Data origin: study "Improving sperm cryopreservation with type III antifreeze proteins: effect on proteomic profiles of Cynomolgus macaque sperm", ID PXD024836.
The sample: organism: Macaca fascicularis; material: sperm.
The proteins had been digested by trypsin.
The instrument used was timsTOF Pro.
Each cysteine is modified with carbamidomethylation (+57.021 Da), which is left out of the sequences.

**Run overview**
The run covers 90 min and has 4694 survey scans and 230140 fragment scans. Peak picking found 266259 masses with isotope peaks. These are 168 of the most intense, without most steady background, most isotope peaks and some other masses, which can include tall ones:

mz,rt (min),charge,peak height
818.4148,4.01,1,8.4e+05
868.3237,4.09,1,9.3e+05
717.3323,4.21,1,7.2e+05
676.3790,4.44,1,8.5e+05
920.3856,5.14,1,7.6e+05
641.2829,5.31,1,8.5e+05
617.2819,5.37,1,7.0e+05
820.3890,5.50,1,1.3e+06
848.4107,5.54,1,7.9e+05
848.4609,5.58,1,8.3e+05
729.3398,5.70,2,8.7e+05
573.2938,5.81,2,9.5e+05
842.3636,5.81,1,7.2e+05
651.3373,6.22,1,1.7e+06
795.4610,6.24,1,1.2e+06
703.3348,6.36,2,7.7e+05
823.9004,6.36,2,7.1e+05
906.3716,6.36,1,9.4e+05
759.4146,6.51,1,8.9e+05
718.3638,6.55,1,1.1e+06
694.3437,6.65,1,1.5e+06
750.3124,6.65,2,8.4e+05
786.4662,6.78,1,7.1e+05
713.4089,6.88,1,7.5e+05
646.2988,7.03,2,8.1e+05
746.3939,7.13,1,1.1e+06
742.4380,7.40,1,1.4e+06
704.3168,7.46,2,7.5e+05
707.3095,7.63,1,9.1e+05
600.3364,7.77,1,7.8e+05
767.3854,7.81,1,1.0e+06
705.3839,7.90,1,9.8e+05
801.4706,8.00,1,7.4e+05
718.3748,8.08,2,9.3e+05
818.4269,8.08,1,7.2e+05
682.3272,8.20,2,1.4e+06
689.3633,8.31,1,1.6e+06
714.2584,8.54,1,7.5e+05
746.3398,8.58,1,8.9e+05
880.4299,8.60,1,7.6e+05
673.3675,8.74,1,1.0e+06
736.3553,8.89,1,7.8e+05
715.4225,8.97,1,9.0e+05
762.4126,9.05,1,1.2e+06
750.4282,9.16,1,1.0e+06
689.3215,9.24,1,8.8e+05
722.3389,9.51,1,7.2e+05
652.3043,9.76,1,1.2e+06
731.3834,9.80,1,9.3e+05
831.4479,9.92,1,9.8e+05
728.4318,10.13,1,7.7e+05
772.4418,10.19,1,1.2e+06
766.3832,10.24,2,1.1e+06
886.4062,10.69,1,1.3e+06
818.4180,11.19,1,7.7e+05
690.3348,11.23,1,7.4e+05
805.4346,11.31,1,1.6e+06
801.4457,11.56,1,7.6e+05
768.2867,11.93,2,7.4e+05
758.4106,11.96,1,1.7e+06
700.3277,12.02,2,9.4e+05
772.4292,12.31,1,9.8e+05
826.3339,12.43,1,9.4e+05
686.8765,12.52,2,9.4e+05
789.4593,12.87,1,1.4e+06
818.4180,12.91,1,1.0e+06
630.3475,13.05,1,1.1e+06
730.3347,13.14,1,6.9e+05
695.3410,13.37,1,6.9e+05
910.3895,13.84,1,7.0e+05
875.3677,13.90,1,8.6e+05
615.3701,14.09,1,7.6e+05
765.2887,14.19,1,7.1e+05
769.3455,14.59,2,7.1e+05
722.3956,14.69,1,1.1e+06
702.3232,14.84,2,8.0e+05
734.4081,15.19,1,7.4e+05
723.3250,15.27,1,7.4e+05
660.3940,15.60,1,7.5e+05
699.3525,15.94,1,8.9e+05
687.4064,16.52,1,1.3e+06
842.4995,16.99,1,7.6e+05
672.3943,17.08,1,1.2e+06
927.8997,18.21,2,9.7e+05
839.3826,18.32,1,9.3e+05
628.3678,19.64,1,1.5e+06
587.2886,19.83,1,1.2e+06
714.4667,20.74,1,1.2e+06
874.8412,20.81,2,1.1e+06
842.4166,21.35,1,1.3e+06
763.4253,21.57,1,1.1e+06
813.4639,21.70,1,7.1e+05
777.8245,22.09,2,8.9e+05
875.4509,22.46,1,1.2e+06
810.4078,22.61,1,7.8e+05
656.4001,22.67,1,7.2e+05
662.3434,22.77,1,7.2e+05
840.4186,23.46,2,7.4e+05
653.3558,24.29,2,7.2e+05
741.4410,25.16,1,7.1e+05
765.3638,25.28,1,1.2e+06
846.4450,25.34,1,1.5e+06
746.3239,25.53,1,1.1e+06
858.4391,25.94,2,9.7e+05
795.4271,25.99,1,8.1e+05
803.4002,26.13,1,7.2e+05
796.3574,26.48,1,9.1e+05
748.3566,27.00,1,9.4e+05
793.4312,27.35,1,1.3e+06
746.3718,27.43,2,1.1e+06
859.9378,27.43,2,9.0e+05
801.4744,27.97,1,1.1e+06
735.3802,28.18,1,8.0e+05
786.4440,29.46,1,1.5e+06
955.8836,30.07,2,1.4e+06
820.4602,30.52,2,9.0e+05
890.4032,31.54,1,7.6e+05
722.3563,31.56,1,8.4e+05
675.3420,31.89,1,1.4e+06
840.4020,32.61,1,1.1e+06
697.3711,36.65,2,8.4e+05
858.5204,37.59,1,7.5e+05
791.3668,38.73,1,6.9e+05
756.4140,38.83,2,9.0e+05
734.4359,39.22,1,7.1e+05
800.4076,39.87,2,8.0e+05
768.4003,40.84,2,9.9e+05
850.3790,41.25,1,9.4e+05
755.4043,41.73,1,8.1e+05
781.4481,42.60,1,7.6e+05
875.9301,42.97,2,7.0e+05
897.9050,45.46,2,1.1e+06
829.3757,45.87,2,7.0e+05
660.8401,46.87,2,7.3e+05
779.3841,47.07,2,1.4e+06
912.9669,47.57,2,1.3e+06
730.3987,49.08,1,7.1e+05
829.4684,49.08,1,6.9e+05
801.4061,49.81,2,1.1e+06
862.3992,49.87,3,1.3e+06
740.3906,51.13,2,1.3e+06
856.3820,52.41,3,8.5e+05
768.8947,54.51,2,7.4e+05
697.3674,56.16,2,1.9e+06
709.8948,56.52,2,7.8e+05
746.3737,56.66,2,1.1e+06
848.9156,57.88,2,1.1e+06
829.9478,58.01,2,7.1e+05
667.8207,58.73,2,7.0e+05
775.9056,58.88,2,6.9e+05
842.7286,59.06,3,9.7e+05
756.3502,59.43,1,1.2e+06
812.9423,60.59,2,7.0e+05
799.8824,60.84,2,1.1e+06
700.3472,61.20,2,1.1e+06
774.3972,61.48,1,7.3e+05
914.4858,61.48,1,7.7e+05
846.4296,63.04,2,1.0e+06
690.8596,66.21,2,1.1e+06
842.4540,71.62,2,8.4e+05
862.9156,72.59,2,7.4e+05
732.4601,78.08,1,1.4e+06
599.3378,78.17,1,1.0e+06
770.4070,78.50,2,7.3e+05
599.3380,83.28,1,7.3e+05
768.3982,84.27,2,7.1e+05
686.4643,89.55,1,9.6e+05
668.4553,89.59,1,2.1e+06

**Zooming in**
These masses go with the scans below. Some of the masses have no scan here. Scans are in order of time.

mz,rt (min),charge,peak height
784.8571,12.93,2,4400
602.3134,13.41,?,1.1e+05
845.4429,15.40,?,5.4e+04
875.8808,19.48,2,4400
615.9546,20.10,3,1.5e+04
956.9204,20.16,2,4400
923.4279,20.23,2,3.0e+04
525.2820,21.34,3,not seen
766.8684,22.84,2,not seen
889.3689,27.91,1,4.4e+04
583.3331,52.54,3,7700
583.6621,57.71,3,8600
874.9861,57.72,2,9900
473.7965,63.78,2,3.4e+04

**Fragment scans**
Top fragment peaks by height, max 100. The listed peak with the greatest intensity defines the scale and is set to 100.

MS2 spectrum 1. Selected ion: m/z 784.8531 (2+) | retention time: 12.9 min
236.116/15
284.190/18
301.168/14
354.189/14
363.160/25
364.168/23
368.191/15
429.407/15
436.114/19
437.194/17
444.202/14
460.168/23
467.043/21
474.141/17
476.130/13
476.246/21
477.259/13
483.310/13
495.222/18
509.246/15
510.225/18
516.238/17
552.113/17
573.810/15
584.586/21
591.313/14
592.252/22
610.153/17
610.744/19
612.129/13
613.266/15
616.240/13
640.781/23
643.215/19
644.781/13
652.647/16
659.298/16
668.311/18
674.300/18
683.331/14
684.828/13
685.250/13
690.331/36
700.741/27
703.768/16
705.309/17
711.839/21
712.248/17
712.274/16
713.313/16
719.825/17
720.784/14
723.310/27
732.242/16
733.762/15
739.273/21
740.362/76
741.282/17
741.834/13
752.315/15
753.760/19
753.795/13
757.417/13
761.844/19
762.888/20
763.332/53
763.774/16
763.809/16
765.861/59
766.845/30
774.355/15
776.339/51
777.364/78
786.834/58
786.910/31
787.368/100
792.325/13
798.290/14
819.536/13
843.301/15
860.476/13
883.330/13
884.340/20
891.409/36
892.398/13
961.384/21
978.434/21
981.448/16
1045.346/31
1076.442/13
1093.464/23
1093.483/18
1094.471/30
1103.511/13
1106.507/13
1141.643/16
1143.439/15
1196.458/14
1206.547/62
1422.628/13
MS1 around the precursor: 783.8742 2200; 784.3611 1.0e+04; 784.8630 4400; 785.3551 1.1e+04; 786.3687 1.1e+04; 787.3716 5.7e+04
Assigned peaks:
mz,ion
690.331,y6
777.364,y7 +S
891.409,y8 +N
978.434,y9 +S
1093.483,y10 +D
1206.547,y11 +L
363.160,b3 +FSQ
476.246,b4 +L
1422.628,b13
437.194,y8-18(2+)
1076.442,y10-17
659.298,y12-17(2+)
776.339,precursor-17(2+)
Shortlist:
1) FSQLDSNSSNDINK (very high, 99%)

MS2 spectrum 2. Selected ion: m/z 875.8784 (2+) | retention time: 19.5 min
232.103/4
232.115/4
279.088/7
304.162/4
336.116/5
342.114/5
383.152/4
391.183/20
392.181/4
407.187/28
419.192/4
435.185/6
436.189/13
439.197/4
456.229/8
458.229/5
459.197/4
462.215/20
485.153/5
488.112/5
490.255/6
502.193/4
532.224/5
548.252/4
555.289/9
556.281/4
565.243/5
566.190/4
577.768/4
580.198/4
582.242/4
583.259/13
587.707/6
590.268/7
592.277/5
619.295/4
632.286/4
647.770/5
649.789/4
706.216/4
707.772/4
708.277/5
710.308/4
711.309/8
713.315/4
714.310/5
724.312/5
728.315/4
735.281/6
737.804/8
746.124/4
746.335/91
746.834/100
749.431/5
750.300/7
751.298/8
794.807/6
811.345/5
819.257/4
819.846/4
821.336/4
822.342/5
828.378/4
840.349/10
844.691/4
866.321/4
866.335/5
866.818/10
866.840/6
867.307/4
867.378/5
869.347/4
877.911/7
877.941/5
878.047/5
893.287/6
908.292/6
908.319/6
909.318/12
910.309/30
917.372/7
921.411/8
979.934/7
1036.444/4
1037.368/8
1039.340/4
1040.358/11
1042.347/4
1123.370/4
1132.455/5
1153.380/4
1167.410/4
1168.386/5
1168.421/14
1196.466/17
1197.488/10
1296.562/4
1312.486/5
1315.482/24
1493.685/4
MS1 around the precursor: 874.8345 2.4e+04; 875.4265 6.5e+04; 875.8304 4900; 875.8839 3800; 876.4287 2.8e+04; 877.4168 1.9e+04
Assigned peaks:
mz,ion
490.255,y4
619.295,y5 +E
921.411,y8 +SSQ
1036.444,y9 +D
1196.466,y10 +C
746.335,y13(2+) +PVV
456.229,b4
555.289,b5 +V
917.372,b8 +CDS
1132.455,b10 +SQ
867.378,precursor-17(2+)
746.834,y13(2+) 13C
Shortlist:
1) CVPVVCDSSQESEVR (very high, 99%)

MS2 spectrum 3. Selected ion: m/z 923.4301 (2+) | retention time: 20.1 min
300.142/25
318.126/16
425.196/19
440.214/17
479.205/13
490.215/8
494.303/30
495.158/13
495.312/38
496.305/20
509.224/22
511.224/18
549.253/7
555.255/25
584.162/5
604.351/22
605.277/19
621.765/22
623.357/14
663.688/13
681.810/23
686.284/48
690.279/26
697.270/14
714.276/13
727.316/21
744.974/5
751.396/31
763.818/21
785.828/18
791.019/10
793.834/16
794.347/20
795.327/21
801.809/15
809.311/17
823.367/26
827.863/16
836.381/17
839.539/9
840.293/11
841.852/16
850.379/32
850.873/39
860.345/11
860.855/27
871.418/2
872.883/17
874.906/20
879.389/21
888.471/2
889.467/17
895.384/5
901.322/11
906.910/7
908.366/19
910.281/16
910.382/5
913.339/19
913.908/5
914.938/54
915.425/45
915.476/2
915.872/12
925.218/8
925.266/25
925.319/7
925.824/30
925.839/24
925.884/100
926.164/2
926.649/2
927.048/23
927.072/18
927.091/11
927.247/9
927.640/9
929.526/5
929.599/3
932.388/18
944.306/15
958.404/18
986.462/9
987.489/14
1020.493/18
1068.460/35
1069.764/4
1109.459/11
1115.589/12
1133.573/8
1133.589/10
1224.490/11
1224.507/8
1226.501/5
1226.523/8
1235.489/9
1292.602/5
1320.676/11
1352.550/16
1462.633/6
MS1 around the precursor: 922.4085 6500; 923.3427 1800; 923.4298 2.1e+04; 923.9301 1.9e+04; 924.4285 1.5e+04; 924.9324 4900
Assigned peaks:
mz,ion
494.303,y4
751.396,y6 +EQ
888.471,y7 +H
1292.602,y10 +CPF
874.906,y14(2+)
440.214,b4
714.276,b6 +NC
958.404,b8 +PF
1224.507,b10 +HE
1352.550,b11 +Q
793.834,b13(2+) +PH
850.379,b14(2+) +L
871.418,y7-17
697.270,b6-17
841.852,b14-17(2+)
686.284,a6
914.938,precursor-17(2+)
850.873,b14(2+) 13C
Shortlist:
1) PNLDNCPFHEQPHLK (very high, 99%)

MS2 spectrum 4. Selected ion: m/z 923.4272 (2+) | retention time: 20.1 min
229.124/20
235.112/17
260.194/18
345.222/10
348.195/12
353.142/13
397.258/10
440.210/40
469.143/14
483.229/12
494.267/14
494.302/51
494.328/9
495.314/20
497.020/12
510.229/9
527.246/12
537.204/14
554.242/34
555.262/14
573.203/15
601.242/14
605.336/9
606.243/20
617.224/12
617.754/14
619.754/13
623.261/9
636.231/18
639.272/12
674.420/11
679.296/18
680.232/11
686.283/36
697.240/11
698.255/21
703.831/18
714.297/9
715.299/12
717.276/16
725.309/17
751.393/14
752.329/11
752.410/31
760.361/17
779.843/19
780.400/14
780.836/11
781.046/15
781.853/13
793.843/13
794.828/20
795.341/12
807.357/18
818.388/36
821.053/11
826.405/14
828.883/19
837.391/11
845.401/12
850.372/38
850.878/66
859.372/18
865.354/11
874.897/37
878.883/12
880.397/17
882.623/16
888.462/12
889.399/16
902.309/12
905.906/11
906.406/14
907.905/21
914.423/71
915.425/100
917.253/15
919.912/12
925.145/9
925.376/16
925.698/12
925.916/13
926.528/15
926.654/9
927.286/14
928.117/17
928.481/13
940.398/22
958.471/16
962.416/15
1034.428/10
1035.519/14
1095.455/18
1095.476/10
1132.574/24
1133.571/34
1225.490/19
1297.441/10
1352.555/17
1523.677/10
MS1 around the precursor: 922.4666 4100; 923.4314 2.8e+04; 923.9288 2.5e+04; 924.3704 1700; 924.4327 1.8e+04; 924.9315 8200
Same precursor as scan 3 and at about the same time. Shared peaks include that scan's b4, b11, b13(2+), b14(2+), y4, y6, y7 and y14(2+).
Assigned peaks:
mz,ion
260.194,y2 +LK
397.258,y3 +H
494.302,y4 +P
751.393,y6 +EQ
888.462,y7 +H
1035.519,y8 +F
1132.574,y9 +P
703.831,y11(2+) +NC
874.897,y14(2+) +NLD
440.210,b4
554.242,b5 +N
714.297,b6 +C
1095.476,b9 +PFH
1352.555,b11 +EQ
725.309,b12(2+) +P
793.843,b13(2+) +H
850.372,b14(2+) +L
605.336,y5-17
752.329,y12-18(2+)
697.240,b6-17
940.398,b8-18
686.283,a6
914.423,precursor-18(2+)
850.878,b14(2+) 13C
Shortlist:
1) PNLDNCPFHEQPHLK (very high, 99%)

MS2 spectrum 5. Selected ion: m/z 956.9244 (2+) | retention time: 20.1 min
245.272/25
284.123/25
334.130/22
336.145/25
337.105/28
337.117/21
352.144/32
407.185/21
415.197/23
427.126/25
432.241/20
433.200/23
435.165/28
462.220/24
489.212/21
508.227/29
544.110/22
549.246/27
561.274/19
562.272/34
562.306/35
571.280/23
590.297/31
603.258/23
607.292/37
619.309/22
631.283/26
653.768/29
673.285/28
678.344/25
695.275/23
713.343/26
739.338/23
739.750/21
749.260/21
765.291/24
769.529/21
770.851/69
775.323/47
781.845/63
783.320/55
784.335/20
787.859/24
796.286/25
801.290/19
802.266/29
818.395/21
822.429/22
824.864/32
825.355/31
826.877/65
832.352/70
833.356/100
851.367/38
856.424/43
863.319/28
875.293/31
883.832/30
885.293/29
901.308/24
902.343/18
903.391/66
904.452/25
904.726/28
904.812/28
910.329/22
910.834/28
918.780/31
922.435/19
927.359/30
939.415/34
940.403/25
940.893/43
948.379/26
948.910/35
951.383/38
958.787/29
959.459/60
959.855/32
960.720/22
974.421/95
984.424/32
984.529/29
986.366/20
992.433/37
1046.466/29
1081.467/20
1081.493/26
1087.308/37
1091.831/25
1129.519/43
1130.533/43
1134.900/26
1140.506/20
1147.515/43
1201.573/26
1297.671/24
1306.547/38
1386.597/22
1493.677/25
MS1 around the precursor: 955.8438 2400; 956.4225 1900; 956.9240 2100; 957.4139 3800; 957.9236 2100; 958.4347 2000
Assigned peaks:
mz,ion
549.246,y5
775.323,y7 +PE
832.352,y8 +G
903.391,y9 +A
974.421,y10 +A
1306.547,y13 +CTA
653.768,y13(2+)
824.864,y17(2+)
352.144,b3 +TYS
508.227,b5 +VG
607.292,b6 +V
939.415,b9 +CTA
1081.493,b11 +AA
334.130,b3-18
433.200,b4-18
992.433,b10-18
Shortlist:
1) TYSVGVCTAAAGPEQGGCK (high, 90%)

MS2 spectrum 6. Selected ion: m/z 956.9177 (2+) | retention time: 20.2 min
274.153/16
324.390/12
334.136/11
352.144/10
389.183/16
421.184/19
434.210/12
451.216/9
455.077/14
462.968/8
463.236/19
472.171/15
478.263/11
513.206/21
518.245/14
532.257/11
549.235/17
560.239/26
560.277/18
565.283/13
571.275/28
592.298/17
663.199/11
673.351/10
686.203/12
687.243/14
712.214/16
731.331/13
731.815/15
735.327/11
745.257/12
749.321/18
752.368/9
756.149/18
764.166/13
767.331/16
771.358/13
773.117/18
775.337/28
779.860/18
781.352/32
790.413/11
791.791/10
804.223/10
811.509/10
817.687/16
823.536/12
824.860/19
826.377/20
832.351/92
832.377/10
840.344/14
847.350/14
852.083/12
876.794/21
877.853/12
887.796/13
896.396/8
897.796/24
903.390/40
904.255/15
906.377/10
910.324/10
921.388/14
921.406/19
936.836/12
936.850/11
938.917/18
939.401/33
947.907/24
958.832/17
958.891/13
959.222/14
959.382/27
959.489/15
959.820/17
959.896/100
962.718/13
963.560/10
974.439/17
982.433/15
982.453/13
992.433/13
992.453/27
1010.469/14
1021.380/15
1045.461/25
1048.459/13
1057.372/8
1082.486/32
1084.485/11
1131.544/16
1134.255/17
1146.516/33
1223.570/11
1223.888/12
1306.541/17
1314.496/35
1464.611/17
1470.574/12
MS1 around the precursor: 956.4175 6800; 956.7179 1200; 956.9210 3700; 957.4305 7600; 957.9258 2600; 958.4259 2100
Same precursor as scan 5 and at about the same time. The peaks in common include scan 5's b9, y5, y7, y8, y9, y10, y13 and y17(2+).
Assigned peaks:
mz,ion
421.184,y4
549.235,y5 +Q
775.337,y7 +PE
832.351,y8 +G
903.390,y9 +A
974.439,y10 +A
1045.461,y11 +A
1146.516,y12 +T
1306.541,y13 +C
731.815,y15(2+) +GV
781.352,y16(2+) +V
824.860,y17(2+) +S
352.144,b3 +TYS
451.216,b4 +V
767.331,b7 +GVC
939.401,b9 +TA
1010.469,b10 +A
334.136,b3-18
749.321,b7-18
921.406,b9-18
992.453,b10-18
982.453,a10
947.907,precursor-18(2+)
Shortlist:
1) TYSVGVCTAAAGPEQGGCK (very high, 99%)

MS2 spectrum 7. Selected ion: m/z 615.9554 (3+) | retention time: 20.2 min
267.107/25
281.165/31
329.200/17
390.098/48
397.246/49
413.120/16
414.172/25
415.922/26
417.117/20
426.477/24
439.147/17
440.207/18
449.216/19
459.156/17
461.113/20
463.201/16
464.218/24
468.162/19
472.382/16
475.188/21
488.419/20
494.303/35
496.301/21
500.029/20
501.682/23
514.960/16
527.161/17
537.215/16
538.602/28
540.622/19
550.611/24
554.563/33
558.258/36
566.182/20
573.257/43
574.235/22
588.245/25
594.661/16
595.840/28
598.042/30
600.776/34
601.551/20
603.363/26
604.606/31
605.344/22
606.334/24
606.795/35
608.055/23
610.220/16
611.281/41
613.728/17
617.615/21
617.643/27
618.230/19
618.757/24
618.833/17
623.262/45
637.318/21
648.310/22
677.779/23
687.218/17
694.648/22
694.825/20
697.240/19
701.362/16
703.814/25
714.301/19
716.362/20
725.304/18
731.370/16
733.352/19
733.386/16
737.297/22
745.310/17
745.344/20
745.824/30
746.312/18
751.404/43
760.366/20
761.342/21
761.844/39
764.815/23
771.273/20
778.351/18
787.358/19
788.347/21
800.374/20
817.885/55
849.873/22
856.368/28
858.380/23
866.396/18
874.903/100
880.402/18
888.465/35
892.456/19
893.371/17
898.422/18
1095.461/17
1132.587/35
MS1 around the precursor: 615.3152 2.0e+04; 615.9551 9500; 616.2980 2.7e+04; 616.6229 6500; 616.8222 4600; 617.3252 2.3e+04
Same neutral mass as scan 3, at another charge and at about the same time. Recurring here: that scan's b4, y4, y6, y7 and y14(2+).
Assigned peaks:
mz,ion
397.246,y3 +HLK
494.303,y4 +P
751.404,y6 +EQ
888.465,y7 +H
1132.587,y9 +PF
761.342,y12(2+) +DNC
817.885,y13(2+) +L
874.903,y14(2+) +N
440.207,b4
1095.461,b9
725.304,b12(2+) +EQP
605.344,y5-17
733.386,y6-18
694.825,y11-18(2+)
866.396,y14-17(2+)
761.844,y12(2+) 13C
Shortlist:
1) PNLDNCPFHEQPHLK (very high, 99%)

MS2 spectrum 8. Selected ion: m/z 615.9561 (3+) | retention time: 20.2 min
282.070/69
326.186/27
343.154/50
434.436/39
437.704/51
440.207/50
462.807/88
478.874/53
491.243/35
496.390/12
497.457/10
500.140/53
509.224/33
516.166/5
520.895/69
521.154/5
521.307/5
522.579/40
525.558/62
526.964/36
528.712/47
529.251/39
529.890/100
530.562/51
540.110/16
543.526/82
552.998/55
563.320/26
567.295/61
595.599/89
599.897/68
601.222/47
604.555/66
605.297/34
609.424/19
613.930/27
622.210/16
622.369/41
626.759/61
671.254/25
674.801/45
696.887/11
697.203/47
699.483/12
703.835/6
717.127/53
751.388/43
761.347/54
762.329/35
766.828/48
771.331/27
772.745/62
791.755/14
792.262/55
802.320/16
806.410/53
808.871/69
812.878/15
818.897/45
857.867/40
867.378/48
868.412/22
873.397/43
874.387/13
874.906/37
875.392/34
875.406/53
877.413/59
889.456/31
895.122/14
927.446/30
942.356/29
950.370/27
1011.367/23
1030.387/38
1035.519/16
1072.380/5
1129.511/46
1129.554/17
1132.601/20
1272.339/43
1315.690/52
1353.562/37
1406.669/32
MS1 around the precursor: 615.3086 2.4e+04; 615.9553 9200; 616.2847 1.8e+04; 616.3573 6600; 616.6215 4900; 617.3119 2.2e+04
Assigned peaks:
mz,ion
622.369,y5
1035.519,y8 +FHE
1132.601,y9 +P
1406.669,y11 +NC
703.835,y11(2+)
761.347,y12(2+) +D
874.906,y14(2+) +NL
440.207,b4
808.871,y13-18(2+)
875.406,y14(2+) 13C
Shortlist:
1) PNLDNCPFHEQPHLK (very low, 35%)
2) something else (moderate, 65%)

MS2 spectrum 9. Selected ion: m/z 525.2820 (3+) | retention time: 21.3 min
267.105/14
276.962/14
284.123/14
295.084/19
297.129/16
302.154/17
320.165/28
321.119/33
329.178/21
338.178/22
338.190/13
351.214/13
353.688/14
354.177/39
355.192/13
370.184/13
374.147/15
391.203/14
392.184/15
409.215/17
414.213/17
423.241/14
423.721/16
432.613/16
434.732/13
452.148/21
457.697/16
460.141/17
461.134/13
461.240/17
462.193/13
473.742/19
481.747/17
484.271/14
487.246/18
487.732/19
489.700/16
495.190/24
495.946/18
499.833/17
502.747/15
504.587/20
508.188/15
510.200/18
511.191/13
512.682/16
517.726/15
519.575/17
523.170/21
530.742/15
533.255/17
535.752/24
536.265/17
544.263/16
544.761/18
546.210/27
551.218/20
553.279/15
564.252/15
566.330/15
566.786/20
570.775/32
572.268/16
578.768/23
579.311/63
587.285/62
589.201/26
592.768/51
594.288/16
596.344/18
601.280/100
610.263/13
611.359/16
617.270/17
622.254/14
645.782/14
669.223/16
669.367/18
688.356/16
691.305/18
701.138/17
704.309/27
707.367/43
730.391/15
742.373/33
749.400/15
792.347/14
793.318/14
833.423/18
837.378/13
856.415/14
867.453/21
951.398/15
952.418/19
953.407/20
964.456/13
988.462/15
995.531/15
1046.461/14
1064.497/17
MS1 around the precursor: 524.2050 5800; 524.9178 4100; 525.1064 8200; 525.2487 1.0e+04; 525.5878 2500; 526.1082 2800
Assigned peaks:
mz,ion
730.391,y6
867.453,y7 +H
995.531,y8 +Q
338.178,b3 +HIS
579.311,b5 +QL
707.367,b6 +Q
487.246,b8(2+) +HE
544.263,b9(2+) +N
601.280,b10(2+) +N
320.165,b3-18
414.213,b7-17(2+)
535.752,b9-17(2+)
592.768,b10-17(2+)
544.761,b9(2+) 13C
Shortlist:
1) HISQLQHENNILK (high, 95%)

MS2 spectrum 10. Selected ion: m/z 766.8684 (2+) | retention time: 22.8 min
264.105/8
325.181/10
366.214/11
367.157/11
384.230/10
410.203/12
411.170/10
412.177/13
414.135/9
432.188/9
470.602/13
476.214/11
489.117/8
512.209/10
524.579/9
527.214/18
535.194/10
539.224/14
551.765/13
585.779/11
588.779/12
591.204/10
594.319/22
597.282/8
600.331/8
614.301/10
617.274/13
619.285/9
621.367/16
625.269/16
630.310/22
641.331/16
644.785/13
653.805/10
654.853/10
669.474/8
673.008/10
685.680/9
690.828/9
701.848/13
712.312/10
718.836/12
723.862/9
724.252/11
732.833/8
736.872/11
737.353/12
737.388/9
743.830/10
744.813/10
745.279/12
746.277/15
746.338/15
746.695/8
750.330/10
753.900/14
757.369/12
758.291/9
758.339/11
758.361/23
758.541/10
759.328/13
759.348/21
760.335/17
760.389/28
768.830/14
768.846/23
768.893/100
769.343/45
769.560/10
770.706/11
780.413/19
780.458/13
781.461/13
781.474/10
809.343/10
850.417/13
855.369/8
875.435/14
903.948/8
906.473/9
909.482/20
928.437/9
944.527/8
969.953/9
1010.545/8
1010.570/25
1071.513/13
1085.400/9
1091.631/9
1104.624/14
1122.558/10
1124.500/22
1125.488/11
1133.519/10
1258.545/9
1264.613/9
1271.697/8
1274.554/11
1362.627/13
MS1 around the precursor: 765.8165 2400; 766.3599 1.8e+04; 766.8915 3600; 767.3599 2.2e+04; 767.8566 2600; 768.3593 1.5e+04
Assigned peaks:
mz,ion
594.319,y5
780.413,y7 +VS
1122.558,y10 +DVQ
630.310,y11(2+) +H
411.170,b3 +SWH
625.269,b5 +DV
1124.500,b10
758.361,precursor-17(2+)
Shortlist:
1) SWHDVQVSNAYVK (high, 90%)

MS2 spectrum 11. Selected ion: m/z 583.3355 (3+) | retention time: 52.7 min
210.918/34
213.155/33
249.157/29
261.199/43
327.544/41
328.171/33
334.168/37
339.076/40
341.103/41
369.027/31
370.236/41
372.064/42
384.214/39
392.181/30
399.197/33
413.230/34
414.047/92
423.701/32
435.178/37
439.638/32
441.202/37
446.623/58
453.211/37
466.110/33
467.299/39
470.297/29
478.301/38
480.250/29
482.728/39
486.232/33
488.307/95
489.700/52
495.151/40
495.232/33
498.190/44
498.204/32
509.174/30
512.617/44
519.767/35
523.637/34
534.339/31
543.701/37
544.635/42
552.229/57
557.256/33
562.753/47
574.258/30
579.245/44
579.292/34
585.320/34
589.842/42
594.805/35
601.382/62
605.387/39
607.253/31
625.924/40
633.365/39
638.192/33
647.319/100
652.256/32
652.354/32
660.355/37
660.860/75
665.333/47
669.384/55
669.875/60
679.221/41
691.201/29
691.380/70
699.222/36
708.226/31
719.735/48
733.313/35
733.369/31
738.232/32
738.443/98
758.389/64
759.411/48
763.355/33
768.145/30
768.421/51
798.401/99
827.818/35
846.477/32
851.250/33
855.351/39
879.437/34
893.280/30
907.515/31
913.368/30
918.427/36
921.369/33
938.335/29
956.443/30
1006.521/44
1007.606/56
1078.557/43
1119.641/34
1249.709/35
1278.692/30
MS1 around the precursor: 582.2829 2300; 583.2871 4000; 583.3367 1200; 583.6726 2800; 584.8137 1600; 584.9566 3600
Assigned peaks:
mz,ion
488.307,y4
601.382,y5 +L
738.443,y6 +H
1007.606,y9 +GVI
589.842,y11(2+) +GN
633.365,y12(2+) +S
768.421,y15(2+) +AQA
512.617,y15(3+)
213.155,b2 +VL
798.401,b9
470.297,y4-18
660.355,y13-17(2+)
759.411,y15-18(2+)
Shortlist:
1) VLAQASGNGVIHLLDLK (very high, 99%)

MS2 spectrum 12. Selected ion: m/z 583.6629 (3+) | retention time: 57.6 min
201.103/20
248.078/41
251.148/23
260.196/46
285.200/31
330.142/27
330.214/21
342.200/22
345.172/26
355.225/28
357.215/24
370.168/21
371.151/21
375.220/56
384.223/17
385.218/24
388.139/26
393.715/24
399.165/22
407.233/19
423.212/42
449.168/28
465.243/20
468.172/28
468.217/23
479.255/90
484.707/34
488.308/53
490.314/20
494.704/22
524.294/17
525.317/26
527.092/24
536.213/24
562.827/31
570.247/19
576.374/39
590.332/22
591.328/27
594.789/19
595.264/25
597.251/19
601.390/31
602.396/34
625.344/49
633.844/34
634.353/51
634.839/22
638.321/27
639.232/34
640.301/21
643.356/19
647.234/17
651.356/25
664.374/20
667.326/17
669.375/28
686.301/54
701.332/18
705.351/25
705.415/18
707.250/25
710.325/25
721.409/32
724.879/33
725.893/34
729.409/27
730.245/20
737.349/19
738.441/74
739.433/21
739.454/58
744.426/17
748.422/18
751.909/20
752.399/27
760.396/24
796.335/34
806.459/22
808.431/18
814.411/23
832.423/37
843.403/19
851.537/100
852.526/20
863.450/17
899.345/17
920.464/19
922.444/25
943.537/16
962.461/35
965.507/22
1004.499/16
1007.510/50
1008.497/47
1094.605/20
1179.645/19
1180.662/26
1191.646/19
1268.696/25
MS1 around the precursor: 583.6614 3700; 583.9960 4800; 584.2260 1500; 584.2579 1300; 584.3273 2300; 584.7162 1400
Compared with scan 11, this peptide measures about 0.98 Da heavier. Shared peaks include scan 11's y4, y5 and y6. Moved by the same mass, divided by the ion's charge: scan 11's y11(2+) to 590.332, y12(2+) to 633.844.
Assigned peaks:
mz,ion
260.196,y2 +LK
375.220,y3 +D
488.308,y4 +L
601.390,y5 +L
738.441,y6 +H
851.537,y7 +I
590.332,y11(2+)
633.844,y12(2+) +S
669.375,y13(2+) +A
357.215,y3-18
625.344,y12-17(2+)
724.879,y14-17(2+)
760.396,y15-17(2+)
342.200,internal LLD
384.223,internal LAQA
Shortlist:
1) VLAQASGN[Deamidated]GVIHLLDLK (high, 85%)
2) something else (very low, 15%)

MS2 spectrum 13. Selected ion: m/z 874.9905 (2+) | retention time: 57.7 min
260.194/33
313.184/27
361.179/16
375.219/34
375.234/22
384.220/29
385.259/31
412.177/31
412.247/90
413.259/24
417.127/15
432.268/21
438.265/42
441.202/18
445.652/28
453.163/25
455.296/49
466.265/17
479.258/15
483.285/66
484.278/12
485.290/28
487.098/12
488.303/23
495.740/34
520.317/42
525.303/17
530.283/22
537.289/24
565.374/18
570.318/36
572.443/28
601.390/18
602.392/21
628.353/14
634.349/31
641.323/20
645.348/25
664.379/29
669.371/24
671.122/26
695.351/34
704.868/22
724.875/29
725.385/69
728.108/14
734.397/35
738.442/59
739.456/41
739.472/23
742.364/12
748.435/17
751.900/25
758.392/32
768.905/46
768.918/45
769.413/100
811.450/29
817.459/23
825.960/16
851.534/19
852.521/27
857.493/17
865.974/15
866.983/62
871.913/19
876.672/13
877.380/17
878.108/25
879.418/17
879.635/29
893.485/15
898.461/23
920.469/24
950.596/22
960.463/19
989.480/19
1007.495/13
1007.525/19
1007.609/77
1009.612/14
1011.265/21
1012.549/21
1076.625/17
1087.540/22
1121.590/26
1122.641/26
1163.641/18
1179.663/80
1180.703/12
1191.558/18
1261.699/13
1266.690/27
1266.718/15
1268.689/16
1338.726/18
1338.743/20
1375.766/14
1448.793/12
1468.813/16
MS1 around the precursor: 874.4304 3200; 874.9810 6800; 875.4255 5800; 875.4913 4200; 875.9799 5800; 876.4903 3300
Same neutral mass as scan 12, in a different charge state and at about the same time. The peaks in common include scan 12's y2, y3, y4, y5, y6, y7 and y13(2+).
Assigned peaks:
mz,ion
260.194,y2 +LK
375.219,y3 +D
488.303,y4 +L
601.390,y5 +L
738.442,y6 +H
851.534,y7 +I
950.596,y8 +V
1007.609,y9 +G
1122.641,y10 +N[Deamidated]
1179.663,y11 +G
1266.718,y12 +S
669.371,y13(2+) +A
768.918,y15(2+) +AQ
412.247,b4
483.285,b5 +A
570.318,b6 +S
742.364,b8 +GN[Deamidated]
898.461,b10 +GV
1261.699,b13 +IHL
1448.793,y14-17
724.875,y14-17(2+)
466.265,b5-17
455.296,a5
865.974,precursor-18(2+)
313.184,internal LAQ
384.220,internal LAQA
479.258,internal HLLD
Shortlist:
1) VLAQASGN[Deamidated]GVIHLLDLK (very high, 99%)

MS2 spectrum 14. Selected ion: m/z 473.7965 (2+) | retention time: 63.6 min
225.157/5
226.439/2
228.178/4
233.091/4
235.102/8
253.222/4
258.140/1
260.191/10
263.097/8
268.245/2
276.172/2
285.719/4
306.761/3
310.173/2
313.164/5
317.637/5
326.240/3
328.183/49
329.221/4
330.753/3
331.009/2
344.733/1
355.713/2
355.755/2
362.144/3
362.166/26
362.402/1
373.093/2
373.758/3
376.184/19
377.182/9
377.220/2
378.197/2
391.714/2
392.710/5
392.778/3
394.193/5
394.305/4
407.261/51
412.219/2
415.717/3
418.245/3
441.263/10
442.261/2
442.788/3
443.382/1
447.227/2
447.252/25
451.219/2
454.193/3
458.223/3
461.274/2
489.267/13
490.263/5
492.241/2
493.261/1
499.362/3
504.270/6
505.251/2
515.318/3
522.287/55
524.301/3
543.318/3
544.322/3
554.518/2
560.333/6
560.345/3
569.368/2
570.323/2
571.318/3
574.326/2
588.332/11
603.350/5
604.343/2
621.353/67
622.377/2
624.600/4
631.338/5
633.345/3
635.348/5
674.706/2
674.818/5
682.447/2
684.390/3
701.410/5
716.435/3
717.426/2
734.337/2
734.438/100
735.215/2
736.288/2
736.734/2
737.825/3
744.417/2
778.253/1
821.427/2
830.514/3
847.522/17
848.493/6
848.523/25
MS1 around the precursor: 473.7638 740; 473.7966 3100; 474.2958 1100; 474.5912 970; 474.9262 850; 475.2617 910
Assigned peaks:
mz,ion
260.191,y2 +LK
407.261,y3 +F
522.287,y4 +D
621.353,y5 +V
734.438,y6 +L
847.522,y7 +L
326.240,b3 +VLL
603.350,y5-18
328.183,internal LVD
362.166,internal VDF
376.184,internal DFL
441.263,internal LLVD
Shortlist:
1) VLLVDFLK (very high, 99%)

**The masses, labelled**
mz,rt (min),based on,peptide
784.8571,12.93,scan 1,FSQLDSNSSNDINK
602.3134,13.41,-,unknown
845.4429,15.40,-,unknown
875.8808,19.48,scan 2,CVPVVCDSSQESEVR
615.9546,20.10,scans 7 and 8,PNLDNCPFHEQPHLK
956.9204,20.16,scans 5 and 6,TYSVGVCTAAAGPEQGGCK
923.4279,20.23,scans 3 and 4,PNLDNCPFHEQPHLK
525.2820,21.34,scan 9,HISQLQHENNILK
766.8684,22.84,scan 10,SWHDVQVSNAYVK
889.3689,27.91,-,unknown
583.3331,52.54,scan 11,VLAQASGNGVIHLLDLK
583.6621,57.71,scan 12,VLAQASGN[Deamidated]GVIHLLDLK
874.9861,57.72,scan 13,VLAQASGN[Deamidated]GVIHLLDLK
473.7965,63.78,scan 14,VLLVDFLK